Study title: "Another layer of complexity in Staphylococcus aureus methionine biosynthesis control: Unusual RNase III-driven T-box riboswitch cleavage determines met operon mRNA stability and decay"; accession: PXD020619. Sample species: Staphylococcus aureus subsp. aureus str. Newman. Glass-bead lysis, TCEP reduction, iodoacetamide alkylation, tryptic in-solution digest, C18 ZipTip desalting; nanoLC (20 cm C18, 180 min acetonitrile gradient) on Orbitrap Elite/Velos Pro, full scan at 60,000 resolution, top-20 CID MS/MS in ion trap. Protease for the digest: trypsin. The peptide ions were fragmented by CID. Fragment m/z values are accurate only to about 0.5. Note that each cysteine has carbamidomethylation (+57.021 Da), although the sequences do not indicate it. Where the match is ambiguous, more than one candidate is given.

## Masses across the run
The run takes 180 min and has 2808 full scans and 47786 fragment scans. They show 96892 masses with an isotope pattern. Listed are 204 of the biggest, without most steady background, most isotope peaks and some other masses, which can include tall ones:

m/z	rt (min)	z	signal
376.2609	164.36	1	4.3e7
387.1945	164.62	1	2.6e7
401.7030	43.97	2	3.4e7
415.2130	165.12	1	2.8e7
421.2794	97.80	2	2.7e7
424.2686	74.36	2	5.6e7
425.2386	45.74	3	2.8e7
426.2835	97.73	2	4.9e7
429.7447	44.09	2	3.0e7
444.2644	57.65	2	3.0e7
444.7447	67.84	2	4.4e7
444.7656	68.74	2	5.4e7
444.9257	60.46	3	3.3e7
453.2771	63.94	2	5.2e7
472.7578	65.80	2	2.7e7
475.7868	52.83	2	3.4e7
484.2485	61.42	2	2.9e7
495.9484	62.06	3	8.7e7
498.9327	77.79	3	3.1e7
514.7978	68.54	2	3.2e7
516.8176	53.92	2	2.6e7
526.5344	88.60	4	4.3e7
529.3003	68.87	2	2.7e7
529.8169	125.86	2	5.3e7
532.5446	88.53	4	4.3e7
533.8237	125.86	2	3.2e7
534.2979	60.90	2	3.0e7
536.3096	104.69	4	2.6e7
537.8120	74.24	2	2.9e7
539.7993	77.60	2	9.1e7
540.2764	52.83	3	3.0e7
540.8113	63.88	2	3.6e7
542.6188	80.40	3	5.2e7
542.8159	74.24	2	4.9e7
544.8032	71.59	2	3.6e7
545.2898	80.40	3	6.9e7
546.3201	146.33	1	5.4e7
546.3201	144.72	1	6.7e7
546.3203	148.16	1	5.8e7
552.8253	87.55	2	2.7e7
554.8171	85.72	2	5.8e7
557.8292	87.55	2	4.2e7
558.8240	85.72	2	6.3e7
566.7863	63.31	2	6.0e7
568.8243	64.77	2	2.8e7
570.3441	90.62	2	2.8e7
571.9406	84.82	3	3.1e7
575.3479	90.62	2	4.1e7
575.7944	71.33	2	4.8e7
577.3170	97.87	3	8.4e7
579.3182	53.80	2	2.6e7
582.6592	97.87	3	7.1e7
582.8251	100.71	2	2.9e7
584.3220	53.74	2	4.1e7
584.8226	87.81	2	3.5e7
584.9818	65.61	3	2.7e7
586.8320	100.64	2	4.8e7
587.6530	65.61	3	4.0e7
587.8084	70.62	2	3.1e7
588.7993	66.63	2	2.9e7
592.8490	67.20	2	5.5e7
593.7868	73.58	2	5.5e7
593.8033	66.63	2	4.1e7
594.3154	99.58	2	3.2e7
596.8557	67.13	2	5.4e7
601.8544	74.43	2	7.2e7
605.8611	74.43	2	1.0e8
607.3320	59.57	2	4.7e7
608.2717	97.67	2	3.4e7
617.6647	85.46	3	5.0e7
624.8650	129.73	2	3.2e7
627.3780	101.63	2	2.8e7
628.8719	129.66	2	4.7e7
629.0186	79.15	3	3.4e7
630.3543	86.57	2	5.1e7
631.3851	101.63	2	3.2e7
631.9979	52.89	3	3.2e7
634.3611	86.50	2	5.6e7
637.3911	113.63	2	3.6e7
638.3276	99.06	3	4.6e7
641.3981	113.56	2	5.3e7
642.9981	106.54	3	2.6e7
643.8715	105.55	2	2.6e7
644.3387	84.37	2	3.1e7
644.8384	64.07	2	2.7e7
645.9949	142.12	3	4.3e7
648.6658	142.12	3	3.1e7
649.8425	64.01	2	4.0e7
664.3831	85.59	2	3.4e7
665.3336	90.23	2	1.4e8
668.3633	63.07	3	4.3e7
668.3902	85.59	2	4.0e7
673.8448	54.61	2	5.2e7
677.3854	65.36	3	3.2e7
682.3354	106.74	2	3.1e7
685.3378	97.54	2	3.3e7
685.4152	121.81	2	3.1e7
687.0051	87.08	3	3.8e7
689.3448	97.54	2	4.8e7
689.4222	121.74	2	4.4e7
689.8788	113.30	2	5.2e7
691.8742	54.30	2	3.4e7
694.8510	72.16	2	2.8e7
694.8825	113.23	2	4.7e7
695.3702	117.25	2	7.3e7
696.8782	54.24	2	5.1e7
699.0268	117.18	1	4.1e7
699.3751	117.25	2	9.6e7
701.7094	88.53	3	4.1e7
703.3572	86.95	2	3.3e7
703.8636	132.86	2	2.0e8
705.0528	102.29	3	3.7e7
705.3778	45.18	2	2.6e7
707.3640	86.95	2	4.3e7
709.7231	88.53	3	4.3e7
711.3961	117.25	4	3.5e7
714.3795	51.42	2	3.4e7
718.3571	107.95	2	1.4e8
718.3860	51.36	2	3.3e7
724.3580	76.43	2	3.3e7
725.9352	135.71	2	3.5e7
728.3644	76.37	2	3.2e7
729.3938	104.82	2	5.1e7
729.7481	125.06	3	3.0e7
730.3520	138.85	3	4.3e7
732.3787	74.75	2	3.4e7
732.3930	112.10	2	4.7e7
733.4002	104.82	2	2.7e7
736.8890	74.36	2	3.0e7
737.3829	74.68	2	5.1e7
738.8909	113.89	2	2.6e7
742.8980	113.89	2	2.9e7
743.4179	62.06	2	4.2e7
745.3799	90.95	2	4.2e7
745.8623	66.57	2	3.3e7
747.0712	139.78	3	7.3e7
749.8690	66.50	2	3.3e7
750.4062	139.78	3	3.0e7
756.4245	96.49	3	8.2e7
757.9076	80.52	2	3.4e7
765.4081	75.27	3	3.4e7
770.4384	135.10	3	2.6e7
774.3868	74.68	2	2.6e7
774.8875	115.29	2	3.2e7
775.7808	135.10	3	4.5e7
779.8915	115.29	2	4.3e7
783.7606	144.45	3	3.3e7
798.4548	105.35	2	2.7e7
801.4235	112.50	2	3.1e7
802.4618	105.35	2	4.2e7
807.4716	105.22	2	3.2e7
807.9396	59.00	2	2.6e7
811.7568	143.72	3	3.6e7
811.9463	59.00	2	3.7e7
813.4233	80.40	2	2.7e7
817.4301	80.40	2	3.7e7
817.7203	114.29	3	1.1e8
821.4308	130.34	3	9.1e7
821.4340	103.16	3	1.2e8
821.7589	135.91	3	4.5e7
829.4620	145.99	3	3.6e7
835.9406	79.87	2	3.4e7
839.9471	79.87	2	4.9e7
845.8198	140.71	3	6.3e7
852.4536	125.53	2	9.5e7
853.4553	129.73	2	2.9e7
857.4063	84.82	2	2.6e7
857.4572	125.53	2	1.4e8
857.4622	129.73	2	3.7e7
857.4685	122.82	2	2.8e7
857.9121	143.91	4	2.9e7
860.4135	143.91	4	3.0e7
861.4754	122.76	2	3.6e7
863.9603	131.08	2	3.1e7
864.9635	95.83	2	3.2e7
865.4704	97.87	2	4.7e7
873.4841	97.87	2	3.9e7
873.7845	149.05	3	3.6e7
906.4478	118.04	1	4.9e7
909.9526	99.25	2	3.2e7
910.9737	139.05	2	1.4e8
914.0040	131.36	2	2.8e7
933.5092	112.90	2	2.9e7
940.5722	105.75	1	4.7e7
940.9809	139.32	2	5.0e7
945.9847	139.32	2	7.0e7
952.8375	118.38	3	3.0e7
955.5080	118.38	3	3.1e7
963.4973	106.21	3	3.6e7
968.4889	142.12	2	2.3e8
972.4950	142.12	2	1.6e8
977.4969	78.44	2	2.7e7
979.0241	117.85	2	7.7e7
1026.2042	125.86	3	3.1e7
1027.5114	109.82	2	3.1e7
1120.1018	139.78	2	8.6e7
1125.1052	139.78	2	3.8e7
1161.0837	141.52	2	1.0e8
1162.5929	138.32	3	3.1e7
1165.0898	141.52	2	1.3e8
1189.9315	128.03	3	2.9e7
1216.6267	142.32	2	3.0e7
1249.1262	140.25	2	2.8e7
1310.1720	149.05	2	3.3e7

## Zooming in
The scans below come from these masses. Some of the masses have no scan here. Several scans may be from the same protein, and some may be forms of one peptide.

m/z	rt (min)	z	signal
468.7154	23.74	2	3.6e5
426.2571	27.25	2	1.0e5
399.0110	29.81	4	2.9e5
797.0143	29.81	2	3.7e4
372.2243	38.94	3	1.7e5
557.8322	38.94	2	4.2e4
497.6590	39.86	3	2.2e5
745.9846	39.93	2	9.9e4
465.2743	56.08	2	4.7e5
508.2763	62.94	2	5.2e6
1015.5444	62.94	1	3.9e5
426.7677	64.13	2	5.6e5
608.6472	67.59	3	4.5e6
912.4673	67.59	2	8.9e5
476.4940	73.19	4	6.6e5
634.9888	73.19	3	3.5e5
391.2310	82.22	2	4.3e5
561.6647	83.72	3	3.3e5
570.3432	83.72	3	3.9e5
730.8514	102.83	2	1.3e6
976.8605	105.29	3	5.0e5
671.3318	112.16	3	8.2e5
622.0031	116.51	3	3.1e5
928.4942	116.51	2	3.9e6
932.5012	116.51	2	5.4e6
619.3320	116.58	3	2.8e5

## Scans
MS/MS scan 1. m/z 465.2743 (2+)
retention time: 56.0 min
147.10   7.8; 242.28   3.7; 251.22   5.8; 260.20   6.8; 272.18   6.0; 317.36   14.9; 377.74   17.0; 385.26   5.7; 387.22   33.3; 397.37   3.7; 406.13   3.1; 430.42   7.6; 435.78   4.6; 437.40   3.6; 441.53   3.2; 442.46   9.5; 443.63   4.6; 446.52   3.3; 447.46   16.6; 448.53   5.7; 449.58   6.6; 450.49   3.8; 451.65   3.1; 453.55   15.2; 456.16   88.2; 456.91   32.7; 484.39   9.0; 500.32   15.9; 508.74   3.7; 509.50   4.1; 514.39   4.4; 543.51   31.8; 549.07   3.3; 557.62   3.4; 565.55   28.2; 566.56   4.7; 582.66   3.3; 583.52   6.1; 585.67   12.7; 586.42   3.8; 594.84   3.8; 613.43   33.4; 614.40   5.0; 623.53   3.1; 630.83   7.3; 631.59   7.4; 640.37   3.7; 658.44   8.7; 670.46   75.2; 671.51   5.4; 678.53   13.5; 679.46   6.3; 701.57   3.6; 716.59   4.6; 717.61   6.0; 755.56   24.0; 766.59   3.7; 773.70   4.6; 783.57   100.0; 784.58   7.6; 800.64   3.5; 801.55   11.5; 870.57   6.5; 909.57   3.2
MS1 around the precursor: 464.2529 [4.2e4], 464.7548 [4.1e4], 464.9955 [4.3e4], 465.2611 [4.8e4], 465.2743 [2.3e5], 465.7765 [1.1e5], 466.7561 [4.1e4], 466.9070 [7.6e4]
Peak labels: 783.57 b7 | 456.16 precursor-H2O^2 | 670.46 b6 | 613.43 b5 | 387.22 b3 | 543.51 y5 | 755.56 y7-H2O or a7 | 500.32 b4 | 317.36 y3 | 658.44 y6 | 430.42 y4 | 784.58 b7 iso1 | 260.20 y2 | 272.18 b2 | 671.51 b6 iso1 | 614.40 b5 iso1 | 242.28 y2-H2O | 766.59 b7-NH3
Match: RDDLLGLK
Match confidence: very strong, 99%

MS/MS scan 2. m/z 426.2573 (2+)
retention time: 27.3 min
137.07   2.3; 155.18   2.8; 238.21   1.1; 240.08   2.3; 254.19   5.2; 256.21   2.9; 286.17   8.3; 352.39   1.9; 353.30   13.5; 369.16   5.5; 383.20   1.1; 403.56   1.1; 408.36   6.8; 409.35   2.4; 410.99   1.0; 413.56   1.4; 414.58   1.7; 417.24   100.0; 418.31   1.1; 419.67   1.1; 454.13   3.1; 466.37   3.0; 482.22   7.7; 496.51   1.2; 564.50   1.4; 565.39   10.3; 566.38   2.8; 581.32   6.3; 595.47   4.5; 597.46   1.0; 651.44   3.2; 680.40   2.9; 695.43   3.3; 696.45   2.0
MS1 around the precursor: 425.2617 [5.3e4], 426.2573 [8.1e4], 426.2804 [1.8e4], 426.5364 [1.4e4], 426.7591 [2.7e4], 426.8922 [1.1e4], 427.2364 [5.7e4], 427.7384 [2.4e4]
Peak labels: 417.24 precursor-H2O^2 | 353.30 y3 | 482.22 b4-NH3 | 581.32 b5-NH3 | 369.16 b3-NH3 | 254.19 y2 | 595.47 y5 | 466.37 y4 | 680.40 b6-NH3 | 155.18 y1 | 240.08 b2-NH3 | 137.07 y1-H2O
Match: QQEIVVK[Label:13C(6)15N(2)]
Match confidence: very strong, 99%

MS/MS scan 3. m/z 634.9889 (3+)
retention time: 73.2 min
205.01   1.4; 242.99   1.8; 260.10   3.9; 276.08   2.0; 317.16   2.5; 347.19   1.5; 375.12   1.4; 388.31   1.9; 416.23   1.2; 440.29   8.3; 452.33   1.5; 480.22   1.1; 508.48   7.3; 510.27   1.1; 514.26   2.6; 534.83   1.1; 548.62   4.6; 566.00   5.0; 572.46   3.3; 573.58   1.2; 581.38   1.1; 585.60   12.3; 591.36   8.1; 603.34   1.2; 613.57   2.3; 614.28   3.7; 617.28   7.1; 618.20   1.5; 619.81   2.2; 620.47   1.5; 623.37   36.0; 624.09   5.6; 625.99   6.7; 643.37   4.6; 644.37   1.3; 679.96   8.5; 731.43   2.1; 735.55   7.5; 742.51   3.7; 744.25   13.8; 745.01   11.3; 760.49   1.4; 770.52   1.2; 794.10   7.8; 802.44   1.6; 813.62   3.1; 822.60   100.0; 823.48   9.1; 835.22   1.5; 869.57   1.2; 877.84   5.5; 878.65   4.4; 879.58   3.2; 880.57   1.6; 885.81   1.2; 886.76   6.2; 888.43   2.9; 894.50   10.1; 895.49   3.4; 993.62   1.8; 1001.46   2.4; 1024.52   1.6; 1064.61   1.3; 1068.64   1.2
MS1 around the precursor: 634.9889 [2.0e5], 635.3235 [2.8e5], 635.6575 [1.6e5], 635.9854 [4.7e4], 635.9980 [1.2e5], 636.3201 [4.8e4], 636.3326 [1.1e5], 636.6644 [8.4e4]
Peak labels: 822.60 y14^2 | 623.37 y10^2 | 744.25 y12^2 | 585.60 y15-H2O^3 | 679.96 y11^2 | 440.29 y7^2 | 591.36 y15^3 | 794.10 y13^2 | 508.48 y8^2 | 886.76 y15^2 | 566.00 y9^2 | 643.37 y5 | 260.10 b2 | 742.51 y6 | 572.46 b10-H2O^2 | 813.62 y14-H2O^2 | 888.43 b8 | 514.26 y4 | 317.16 b3 | 644.37 y5 iso1
Match: MQGVEIDDK[Label:13C(6)15N(2)]HVEVMVR[Label:13C(6)15N(4)]
Match confidence: very strong, 99%

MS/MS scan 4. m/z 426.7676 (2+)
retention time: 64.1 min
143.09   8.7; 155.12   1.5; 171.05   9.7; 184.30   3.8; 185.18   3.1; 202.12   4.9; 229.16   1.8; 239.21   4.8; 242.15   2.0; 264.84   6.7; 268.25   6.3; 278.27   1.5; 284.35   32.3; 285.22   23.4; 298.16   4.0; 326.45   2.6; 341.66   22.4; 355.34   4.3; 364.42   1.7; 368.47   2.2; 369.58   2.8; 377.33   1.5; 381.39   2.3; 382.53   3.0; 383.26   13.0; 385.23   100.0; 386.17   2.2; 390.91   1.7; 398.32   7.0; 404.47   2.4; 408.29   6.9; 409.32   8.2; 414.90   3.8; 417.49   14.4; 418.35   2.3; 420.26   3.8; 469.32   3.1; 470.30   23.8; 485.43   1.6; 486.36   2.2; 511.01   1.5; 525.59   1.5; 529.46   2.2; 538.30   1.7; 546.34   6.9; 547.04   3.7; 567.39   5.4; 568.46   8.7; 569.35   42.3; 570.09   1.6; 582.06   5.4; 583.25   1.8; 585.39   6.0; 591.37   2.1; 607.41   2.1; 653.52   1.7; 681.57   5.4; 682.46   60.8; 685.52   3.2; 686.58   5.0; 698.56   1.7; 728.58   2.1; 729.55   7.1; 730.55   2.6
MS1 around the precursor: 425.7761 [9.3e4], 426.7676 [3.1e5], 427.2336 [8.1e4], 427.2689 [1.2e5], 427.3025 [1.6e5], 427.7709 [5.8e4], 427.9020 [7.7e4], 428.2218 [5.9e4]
Peak labels: 682.46 y6 | 569.35 y5 | 284.35 b3 | 470.30 y4 or b5 | 341.66 y6^2 | 383.26 y3 or b4 | 171.05 b2 | 143.09 a2 | 398.32 y7^2 | 268.25 y2 | 585.39 b6 | 567.39 b6-H2O | 155.12 y1
Match: GLLVSDIK[Label:13C(6)15N(2)]
Match confidence: very strong, 99%

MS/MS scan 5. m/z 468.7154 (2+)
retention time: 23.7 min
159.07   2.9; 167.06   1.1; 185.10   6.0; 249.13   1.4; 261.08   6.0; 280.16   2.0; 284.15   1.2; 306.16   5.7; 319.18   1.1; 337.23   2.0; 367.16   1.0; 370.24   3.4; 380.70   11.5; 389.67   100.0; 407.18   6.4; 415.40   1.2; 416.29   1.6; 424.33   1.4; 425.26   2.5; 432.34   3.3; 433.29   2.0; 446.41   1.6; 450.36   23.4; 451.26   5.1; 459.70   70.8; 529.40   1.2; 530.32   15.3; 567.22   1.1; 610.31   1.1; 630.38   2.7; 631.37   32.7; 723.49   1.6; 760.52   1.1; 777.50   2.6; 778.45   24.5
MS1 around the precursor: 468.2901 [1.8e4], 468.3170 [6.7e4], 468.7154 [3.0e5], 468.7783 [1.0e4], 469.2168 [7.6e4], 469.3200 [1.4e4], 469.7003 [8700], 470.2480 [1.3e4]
Peak labels: 389.67 y6^2 | 459.70 precursor-H2O^2 | 631.37 y5 | 778.45 y6 | 530.32 y4 | 380.70 y6-H2O^2 | 407.18 b4 | 185.10 y1 | 306.16 b3 | 370.24 y3 | 159.07 b2 | 425.26 y7^2 | 567.22 b5
Match: SAFTCNAR[Label:13C(6)15N(4)]
Match confidence: very strong, 99%

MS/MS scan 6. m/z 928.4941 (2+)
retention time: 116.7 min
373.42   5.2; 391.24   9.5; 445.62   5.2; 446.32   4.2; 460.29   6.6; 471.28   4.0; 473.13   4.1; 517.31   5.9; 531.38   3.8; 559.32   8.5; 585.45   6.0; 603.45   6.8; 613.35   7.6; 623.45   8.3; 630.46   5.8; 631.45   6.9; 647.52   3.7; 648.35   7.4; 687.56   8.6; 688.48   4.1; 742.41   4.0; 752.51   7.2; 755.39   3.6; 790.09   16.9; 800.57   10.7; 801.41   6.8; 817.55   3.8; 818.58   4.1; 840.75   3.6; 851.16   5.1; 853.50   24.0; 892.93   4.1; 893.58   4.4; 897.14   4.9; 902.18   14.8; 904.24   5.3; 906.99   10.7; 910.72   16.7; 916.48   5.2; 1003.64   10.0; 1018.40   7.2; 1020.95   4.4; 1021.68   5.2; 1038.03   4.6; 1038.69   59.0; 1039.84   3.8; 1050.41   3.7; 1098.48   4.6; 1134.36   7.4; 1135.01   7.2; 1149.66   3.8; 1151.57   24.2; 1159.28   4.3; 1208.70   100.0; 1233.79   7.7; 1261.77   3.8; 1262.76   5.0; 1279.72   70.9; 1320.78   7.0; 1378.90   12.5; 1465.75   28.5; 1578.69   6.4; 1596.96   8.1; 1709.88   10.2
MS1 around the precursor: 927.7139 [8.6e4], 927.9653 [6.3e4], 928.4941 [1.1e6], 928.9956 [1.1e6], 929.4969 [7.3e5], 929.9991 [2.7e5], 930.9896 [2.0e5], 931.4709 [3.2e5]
Peak labels: 1208.70 y11 | 1279.72 y12 | 1038.69 y9 | 1465.75 y14 or b14-H2O | 1151.57 y10 | 853.50 y7 | 790.09 y15^2 | 1378.90 y13 | 800.57 b8-H2O | 1709.88 b16 | 1003.64 b10 | 391.24 b3 | 559.32 b5-H2O | 623.45 y5 | 1596.96 b15 | 1233.79 b12 | 648.35 b6 | 752.51 y6 | 1320.78 b13 | 460.29 b4-H2O | 630.46 b6-H2O | 373.42 y3 | 1262.76 y12-NH3 | 818.58 b8 | 1039.84 y9 iso1 | 1261.77 y12-H2O
Match: NYLSVAGLNATESYLLK
Match confidence: very strong, 99%

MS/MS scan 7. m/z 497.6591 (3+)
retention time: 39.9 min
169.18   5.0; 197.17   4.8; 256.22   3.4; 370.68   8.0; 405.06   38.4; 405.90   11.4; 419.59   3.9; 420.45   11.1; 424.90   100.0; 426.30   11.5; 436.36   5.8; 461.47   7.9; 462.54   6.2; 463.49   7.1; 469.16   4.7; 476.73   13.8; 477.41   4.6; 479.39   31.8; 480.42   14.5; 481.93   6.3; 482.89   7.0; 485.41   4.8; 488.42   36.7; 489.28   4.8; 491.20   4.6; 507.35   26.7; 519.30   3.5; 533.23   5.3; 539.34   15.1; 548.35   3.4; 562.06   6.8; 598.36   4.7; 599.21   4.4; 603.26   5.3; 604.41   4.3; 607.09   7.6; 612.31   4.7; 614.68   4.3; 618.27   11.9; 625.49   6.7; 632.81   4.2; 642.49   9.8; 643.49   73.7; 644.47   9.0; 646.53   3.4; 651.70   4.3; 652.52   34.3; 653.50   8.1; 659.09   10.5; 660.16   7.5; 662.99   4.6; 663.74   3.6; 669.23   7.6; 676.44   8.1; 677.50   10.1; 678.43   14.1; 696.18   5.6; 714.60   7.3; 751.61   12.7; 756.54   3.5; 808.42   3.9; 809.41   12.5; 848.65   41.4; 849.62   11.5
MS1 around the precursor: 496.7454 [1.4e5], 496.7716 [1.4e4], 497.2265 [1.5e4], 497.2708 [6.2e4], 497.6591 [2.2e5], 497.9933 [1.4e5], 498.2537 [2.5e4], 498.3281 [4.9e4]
Peak labels: 424.90 y8^2 | 643.49 b6 | 848.65 y8 | 652.52 y6 | 479.39 a5 | 507.35 b5 | 539.34 y5 | 476.73 b9^2 | 751.61 y7 | 618.27 b12^2 | 849.62 y8 iso1 | 426.30 y4 | 420.45 b8^2 | 644.47 b6 iso1 | 653.50 y6 iso1 | 370.68 b7^2 | 562.06 b11^2 | 625.49 b6-H2O | 436.36 b4 | 662.99 y13^2 | 256.22 y2
Match: R[Label:13C(6)15N(4)]PATAK[Label:13C(6)15N(2)]PVLLGITK[Label:13C(6)15N(2)]
Match confidence: very strong, 99%

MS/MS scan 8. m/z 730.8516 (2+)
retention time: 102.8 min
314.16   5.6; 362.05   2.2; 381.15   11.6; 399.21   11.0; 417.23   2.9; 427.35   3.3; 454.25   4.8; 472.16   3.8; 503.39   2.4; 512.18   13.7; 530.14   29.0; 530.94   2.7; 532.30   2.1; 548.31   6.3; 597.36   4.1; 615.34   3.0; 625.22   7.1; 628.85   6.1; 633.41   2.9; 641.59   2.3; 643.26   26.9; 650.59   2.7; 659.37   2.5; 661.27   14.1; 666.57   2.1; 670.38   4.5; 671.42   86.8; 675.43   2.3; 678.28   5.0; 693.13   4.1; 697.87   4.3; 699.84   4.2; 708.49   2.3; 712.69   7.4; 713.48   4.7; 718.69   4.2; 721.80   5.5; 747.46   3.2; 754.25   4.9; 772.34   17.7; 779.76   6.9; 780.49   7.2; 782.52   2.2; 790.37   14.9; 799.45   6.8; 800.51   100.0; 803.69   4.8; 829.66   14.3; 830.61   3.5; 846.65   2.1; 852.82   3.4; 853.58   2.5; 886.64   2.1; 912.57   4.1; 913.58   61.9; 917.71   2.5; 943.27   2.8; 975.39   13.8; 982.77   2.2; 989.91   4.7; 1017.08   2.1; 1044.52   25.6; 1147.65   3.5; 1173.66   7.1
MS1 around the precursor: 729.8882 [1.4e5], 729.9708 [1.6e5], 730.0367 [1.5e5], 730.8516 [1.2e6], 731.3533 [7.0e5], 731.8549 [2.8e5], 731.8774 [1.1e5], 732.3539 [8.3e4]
Peak labels: 800.51 y6 | 671.42 y5 | 913.58 y7 | 530.14 b5-H2O | 643.26 b6-H2O | 1044.52 y8 | 772.34 b7-H2O | 790.37 b7 | 661.27 b6 | 399.21 b4-H2O | 1173.66 y9 | 548.31 b5 | 314.16 y2 | 1147.65 b10 | 427.35 y3 | 417.23 b4 | 530.94 b5-H2O iso1 | 782.52 y6-H2O
Match: EGTEMIEPFIER[Label:13C(6)15N(4)]
Match confidence: very strong, 99%

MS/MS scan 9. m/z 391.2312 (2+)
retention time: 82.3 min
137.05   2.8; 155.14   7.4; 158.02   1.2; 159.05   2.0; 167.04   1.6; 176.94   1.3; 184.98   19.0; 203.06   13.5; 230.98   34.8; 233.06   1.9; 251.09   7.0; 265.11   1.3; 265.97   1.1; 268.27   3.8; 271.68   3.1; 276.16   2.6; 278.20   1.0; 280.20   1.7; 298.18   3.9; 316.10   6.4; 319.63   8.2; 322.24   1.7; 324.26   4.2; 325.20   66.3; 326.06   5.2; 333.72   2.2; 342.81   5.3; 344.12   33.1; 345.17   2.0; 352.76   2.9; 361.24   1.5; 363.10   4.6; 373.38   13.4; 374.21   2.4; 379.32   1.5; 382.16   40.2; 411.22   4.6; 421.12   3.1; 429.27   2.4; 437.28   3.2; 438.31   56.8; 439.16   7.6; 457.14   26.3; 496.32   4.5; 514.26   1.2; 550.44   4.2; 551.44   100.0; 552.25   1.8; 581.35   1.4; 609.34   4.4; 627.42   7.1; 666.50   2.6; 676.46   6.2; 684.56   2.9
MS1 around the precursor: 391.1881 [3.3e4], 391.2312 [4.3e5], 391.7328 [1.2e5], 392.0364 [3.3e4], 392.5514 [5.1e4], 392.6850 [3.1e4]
Peak labels: 551.44 y5 | 325.20 y3 | 438.31 y4 | 382.16 precursor-H2O^2 | 230.98 b2 | 344.12 b3 | 457.14 b4 | 203.06 a2 | 155.14 y1 | 627.42 b6 | 251.09 y2-NH3 | 316.10 a3 | 496.32 b5-H2O | 609.34 b6-H2O | 268.27 y2 | 137.05 y1-H2O | 666.50 y6 | 276.16 y5^2 | 429.27 a4 | 333.72 y6^2 | 552.25 y5 iso1 | 514.26 b5
Match: DDLLGLK[Label:13C(6)15N(2)]
Match confidence: very strong, 99%

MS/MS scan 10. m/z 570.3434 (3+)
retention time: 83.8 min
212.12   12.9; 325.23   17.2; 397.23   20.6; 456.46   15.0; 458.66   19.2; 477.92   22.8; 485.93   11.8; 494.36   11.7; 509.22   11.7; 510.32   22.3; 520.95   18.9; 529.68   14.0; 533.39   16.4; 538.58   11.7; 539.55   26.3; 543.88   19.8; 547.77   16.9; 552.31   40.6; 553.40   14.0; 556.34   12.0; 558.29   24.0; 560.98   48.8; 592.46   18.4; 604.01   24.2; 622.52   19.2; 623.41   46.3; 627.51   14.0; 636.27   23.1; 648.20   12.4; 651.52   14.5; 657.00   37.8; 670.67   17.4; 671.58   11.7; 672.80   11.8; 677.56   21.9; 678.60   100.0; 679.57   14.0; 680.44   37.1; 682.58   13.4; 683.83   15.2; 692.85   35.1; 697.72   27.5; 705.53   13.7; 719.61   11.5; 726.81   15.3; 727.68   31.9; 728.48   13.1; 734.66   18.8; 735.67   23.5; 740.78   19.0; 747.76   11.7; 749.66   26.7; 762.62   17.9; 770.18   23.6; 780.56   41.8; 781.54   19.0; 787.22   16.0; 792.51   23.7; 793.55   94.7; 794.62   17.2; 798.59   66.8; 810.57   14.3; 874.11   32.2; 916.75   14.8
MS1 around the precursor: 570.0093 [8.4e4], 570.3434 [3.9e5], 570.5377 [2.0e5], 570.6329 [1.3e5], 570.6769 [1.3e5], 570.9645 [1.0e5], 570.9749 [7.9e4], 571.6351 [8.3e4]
Peak labels: 793.55 b7 | 623.41 b5 | 780.56 y7 | 657.00 y12^2 | 680.44 b6 | 692.85 b12^2 | 749.66 b13^2 | 510.32 b4 | 397.23 b3 | 543.88 y10^2 | 781.54 y7 iso1 | 325.23 y3 | 794.62 b7 iso1 | 916.75 y8 | 651.52 y6
Match: R[Label:13C(6)15N(4)]DDLLGLK[Label:13C(6)15N(2)]ENVIIGK[Label:13C(6)15N(2)]
Match confidence: very strong, 99%

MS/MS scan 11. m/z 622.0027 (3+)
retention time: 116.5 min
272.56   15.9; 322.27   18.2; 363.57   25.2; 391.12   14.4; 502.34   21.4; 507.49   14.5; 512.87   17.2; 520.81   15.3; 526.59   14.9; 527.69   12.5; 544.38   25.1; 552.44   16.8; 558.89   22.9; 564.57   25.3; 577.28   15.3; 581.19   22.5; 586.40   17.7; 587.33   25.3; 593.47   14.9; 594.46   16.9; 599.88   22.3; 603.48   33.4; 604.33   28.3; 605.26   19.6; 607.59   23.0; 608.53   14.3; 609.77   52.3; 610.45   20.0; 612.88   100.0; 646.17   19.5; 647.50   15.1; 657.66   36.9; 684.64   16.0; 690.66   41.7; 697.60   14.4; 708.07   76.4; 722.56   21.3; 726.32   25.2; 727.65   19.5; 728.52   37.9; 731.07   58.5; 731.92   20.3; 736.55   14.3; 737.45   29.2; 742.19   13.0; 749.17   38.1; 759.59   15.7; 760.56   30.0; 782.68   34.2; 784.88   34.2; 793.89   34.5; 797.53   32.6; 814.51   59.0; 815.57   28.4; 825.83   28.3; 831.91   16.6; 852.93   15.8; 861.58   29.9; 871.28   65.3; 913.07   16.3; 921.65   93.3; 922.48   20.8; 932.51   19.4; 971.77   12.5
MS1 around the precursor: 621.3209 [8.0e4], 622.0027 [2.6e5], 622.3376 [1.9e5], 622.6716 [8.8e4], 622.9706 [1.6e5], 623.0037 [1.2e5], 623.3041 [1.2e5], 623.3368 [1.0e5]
Compared with scan 6, this peptide measures about 8.01 Da heavier. Shared peaks include that scan's b3. Moved by the same mass, divided by the ion's charge: that scan's y6 to 760.56, y7 to 861.58, y15^2 to 793.89.
Peak labels: 793.89 y15^2 | 760.56 y6 | 861.58 y7 | 737.45 y14^2 | 544.38 y4 | 502.34 b10^2 | 932.51 y8 or b9 | 577.28 b5 | 391.12 b3
Match: NYLSVAGLNATESYLLK[Label:13C(6)15N(2)]
Match confidence: very strong, 99%

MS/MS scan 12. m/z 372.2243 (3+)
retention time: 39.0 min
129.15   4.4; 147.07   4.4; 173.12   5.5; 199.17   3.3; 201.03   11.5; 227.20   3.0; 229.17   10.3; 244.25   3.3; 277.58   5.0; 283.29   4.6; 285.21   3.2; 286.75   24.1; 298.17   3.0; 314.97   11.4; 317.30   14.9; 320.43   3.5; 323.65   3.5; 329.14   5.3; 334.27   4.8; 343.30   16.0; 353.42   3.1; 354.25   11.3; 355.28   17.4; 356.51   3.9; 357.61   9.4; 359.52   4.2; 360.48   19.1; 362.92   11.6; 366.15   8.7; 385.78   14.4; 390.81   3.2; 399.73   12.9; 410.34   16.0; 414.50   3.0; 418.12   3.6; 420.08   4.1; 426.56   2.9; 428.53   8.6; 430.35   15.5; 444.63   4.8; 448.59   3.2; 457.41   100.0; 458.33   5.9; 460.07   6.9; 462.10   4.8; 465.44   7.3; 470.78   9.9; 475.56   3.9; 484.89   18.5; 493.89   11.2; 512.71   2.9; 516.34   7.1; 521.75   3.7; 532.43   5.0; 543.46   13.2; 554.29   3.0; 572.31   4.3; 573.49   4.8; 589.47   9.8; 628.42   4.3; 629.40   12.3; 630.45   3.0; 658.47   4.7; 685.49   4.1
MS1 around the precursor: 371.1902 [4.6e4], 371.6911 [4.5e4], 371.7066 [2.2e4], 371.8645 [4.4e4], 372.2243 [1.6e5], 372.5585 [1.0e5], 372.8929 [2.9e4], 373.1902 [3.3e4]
Compared with scan 1, this peptide measures about 185.12 Da heavier. Recurring here: scan 1's y3, y4, y5 and y6. Shifted by that mass: scan 1's b2 to 457.41 (b4 here), b3 to 572.31 (b5 here), b4 to 685.49 (b6 here).
Peak labels: 457.41 b4 | 286.75 b5^2 | 484.89 b9^2 | 343.30 b6^2 | 430.35 y4 | 317.30 y3 | 543.46 y5 | 399.73 b7^2 | 229.17 b4^2 or b6^3 | 428.53 b8^2 | 465.44 y8^2 | 458.33 b4 iso1 | 658.47 y6 | 147.07 y1 | 572.31 b5 | 685.49 b6
Match: GKRDDLLGLK
Match confidence: very strong, 99%

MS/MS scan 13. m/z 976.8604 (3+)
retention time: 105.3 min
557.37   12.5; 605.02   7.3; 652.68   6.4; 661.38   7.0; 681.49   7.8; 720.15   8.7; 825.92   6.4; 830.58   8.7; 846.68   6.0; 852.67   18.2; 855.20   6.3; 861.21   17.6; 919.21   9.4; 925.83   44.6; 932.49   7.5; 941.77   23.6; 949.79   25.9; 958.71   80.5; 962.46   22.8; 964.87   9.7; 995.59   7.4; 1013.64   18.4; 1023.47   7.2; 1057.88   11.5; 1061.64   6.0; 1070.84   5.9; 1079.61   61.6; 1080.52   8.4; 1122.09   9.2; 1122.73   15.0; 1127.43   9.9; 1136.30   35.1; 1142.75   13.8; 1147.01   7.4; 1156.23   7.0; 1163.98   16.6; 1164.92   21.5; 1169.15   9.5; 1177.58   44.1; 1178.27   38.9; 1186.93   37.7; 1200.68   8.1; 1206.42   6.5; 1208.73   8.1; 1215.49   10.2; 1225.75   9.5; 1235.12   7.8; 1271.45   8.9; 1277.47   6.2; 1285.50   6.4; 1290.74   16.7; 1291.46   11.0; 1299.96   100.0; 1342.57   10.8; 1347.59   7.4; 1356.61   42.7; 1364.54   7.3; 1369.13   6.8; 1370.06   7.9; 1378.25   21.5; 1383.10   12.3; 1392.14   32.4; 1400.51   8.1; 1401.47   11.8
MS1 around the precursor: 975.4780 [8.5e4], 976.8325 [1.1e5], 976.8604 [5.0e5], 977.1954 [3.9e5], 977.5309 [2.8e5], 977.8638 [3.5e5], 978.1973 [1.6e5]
Peak labels: 1299.96 b22^2 | 958.71 b16^2 | 1079.61 b9 or b18^2 | 925.83 y16^2 | 1177.58 b20-H2O^2 | 1356.61 b23^2 | 1186.93 b20^2 | 1136.30 b19^2 | 1392.14 b24^2 | 1013.64 y9 | 852.67 b14^2 | 861.21 y15^2 | 1290.74 b22-H2O^2 | 557.37 y5 | 1215.49 y21^2 | 1225.75 y11 | 1208.73 b10 or y11-NH3 | 1400.51 y24^2 | 1235.12 b21^2 | 995.59 y9-H2O | 605.02 b10^2 | 661.38 b11^2 | 1061.64 b9-H2O
Match: ETIRHPETDEIIIRPDELITPEIAK
Match confidence: very strong, 99%

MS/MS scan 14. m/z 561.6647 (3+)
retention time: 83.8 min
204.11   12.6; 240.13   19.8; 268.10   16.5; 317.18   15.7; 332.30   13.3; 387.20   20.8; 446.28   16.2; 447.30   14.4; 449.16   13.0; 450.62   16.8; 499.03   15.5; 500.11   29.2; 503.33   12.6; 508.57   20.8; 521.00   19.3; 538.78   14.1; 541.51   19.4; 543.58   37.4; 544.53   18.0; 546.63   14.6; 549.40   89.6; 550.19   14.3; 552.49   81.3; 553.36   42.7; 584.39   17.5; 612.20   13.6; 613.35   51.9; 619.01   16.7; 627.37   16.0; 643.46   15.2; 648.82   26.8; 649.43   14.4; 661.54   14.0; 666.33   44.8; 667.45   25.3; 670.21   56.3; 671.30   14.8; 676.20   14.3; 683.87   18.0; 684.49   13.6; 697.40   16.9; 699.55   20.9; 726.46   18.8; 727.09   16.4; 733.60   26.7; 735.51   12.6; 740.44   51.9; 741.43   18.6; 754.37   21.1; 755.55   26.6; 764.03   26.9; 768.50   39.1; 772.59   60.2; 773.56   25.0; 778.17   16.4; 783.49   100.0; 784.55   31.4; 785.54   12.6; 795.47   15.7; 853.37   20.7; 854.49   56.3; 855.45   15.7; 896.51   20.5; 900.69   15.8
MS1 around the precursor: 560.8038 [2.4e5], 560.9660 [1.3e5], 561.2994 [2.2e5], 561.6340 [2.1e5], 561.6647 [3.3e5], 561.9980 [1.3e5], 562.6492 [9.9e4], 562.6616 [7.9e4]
Relative to scan 1, the neutral mass is about 753.44 Da heavier. Shared peaks include scan 1's b3, b5, b6 and b7.
Peak labels: 783.49 b7 | 772.59 y7 | 670.21 b6 | 740.44 b13^2 | 613.35 b5 | 784.55 b7 iso1 | 764.03 y14^2 | 773.56 y7 iso1 | 387.20 b3 | 521.00 b9^2 | 683.87 b12^2 | 627.37 b11^2 | 900.69 y8 | 317.18 y3 | 643.46 y6 | 671.30 b6 iso1 | 204.11 y2
Match: RDDLLGLKENVIIGK
Match confidence: very strong, 99%

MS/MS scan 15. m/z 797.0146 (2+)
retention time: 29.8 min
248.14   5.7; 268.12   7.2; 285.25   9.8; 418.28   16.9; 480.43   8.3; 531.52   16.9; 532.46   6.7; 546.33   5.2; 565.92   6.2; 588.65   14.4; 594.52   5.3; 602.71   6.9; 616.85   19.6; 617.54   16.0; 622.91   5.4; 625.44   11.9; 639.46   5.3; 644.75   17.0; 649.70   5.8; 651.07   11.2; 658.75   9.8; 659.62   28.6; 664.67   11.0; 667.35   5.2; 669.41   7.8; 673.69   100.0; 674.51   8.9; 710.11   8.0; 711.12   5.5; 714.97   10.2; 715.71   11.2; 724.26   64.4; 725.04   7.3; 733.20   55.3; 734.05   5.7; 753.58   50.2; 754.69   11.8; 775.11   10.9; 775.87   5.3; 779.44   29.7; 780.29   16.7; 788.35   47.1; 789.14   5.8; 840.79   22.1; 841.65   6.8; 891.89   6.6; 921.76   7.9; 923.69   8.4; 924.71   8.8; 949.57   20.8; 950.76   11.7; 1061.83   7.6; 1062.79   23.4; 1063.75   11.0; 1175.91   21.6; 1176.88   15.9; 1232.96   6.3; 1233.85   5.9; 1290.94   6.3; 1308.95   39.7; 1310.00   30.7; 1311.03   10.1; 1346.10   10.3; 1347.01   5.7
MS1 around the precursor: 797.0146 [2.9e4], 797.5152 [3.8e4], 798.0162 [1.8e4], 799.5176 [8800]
Peak labels: 673.69 b13^2 | 724.26 b14^2 or y14-H2O^2 | 733.20 y14^2 | 753.58 b7 | 788.35 precursor-H2O^2 | 1308.95 y13 | 1310.00 y13 iso1 | 1062.79 b10 | 840.79 y8 | 1175.91 b11 | 949.57 b9 | 644.75 y6 | 531.52 y5 | 418.28 y4 | 1176.88 b11 iso1 | 588.65 b11^2 | 625.44 b6 | 754.69 b7 iso1 | 950.76 b9 iso1 | 1063.75 b10 iso1 | 1346.10 b13 | 285.25 b2 | 921.76 a9 | 268.12 b2-NH3 | 841.65 y8 iso1 | 532.46 y5 iso1 | 1290.94 y13-H2O | 1232.96 b12 | 1233.85 b12 iso1 | 1347.01 b13 iso1 | 248.14 y2
Match: KRPATAKPVLLGITK
Match confidence: very strong, 99%

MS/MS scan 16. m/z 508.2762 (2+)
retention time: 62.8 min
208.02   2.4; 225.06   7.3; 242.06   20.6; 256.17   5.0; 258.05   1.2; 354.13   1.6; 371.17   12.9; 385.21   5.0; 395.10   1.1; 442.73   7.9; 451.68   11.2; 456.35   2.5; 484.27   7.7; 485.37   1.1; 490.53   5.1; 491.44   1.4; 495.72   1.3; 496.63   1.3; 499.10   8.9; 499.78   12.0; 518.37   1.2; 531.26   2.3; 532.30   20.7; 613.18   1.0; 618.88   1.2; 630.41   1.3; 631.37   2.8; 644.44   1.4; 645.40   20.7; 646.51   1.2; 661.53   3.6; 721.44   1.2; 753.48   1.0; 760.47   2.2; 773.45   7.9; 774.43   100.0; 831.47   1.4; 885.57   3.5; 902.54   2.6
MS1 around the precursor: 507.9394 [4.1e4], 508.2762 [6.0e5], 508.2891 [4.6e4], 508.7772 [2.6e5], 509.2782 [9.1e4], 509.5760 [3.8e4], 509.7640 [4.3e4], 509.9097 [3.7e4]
Peak labels: 774.43 y6 | 532.30 y4 | 645.40 y5 | 242.06 b2 | 371.17 b3 | 451.68 y7^2 | 499.10 precursor-H2O^2 | 442.73 y7-H2O^2 | 484.27 b4 | 225.06 b2-NH3 | 256.17 y2 | 385.21 y3 | 885.57 y7-NH3 | 631.37 b5 | 902.54 y7 | 456.35 a4 | 760.47 b6 | 831.47 b7 | 646.51 y5 iso1 | 485.37 b4 iso1
Match: IQEIFEAR[Label:13C(6)15N(4)]
Match confidence: very strong, 99%

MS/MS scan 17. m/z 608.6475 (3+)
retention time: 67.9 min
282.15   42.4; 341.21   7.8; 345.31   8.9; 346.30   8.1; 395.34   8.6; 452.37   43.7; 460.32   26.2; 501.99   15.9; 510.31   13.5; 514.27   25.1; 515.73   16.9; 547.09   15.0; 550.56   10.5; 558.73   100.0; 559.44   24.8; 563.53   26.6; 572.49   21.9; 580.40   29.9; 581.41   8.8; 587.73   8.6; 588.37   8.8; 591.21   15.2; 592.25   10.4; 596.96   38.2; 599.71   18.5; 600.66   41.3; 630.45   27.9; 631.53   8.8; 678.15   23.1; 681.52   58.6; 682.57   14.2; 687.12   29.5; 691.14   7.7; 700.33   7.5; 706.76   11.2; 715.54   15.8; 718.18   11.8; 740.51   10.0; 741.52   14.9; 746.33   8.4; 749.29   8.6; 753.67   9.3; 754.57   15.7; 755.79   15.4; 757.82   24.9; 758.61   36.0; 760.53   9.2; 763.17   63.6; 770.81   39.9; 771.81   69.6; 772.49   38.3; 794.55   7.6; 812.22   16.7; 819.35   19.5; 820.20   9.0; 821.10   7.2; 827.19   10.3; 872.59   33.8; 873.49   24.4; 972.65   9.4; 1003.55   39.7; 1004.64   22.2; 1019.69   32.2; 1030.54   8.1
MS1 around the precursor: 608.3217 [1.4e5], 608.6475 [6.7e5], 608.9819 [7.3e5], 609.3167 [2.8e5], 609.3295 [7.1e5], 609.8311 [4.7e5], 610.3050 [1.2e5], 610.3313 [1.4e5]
Peak labels: 771.81 b16^2 | 763.17 b16-H2O^2 | 681.52 y6 | 452.37 y4 | 282.15 y2 | 580.40 y5 | 687.12 b14^2 | 572.49 b12^2 | 515.73 b11^2 | 715.54 b15^2 | 682.57 y6 iso1 | 581.41 y5 iso1 | 395.34 y3 | 1030.54 b11 | 341.21 y6^2 | 794.55 y7 | 700.33 b7
Match: TFHTGGVAGSDITQGLPR[Label:13C(6)15N(4)]
Match confidence: very strong, 99%

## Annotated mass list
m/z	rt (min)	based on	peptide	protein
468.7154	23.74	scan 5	SAFTCNAR[Label:13C(6)15N(4)]	rpoC
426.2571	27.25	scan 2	QQEIVVK[Label:13C(6)15N(2)]	rpoC
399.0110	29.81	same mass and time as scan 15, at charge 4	KRPATAKPVLLGITK	rpoC
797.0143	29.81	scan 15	KRPATAKPVLLGITK	rpoC
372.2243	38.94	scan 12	GKRDDLLGLK	rpoC
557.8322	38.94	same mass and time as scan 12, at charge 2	GKRDDLLGLK	rpoC
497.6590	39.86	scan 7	R[Label:13C(6)15N(4)]PATAK[Label:13C(6)15N(2)]PVLLGITK[Label:13C(6)15N(2)]	rpoC
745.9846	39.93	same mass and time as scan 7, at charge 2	R[Label:13C(6)15N(4)]PATAK[Label:13C(6)15N(2)]PVLLGITK[Label:13C(6)15N(2)]	rpoC
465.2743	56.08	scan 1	RDDLLGLK	rpoC
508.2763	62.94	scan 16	IQEIFEAR[Label:13C(6)15N(4)]	rpoC
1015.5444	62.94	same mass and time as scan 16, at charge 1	IQEIFEAR[Label:13C(6)15N(4)]	rpoC
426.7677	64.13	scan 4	GLLVSDIK[Label:13C(6)15N(2)]	rpoC
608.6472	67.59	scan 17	TFHTGGVAGSDITQGLPR[Label:13C(6)15N(4)]	rpoC
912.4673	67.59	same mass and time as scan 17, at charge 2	TFHTGGVAGSDITQGLPR[Label:13C(6)15N(4)]	rpoC
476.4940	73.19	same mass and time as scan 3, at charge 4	MQGVEIDDK[Label:13C(6)15N(2)]HVEVMVR[Label:13C(6)15N(4)]	rpoC
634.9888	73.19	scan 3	MQGVEIDDK[Label:13C(6)15N(2)]HVEVMVR[Label:13C(6)15N(4)]	rpoC
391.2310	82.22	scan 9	DDLLGLK[Label:13C(6)15N(2)]	rpoC
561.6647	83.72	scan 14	RDDLLGLKENVIIGK	rpoC
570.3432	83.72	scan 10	R[Label:13C(6)15N(4)]DDLLGLK[Label:13C(6)15N(2)]ENVIIGK[Label:13C(6)15N(2)]	rpoC
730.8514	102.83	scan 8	EGTEMIEPFIER[Label:13C(6)15N(4)]	rpoC
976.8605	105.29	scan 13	ETIRHPETDEIIIRPDELITPEIAK	rpoC
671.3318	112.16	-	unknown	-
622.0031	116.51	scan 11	NYLSVAGLNATESYLLK[Label:13C(6)15N(2)]	rpoC
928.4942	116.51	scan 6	NYLSVAGLNATESYLLK	rpoC
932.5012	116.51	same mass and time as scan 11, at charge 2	NYLSVAGLNATESYLLK[Label:13C(6)15N(2)]	rpoC
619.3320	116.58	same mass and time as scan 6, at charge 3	NYLSVAGLNATESYLLK	rpoC

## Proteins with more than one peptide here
- Scans 1, 2, 3, 4, 5, 6, 7, 8, 9, 10, 11, 12, 13, 14, 15, 16 and 17: 15 peptides of DNA-directed RNA polymerase subunit beta' (rpoC, P60284). These scans cover residues 827-846, 854-878, 892-899, 942-967, 992-998, 1037-1053, 1061-1076, 1115-1129 and 1157-1173 of its 1207 residues.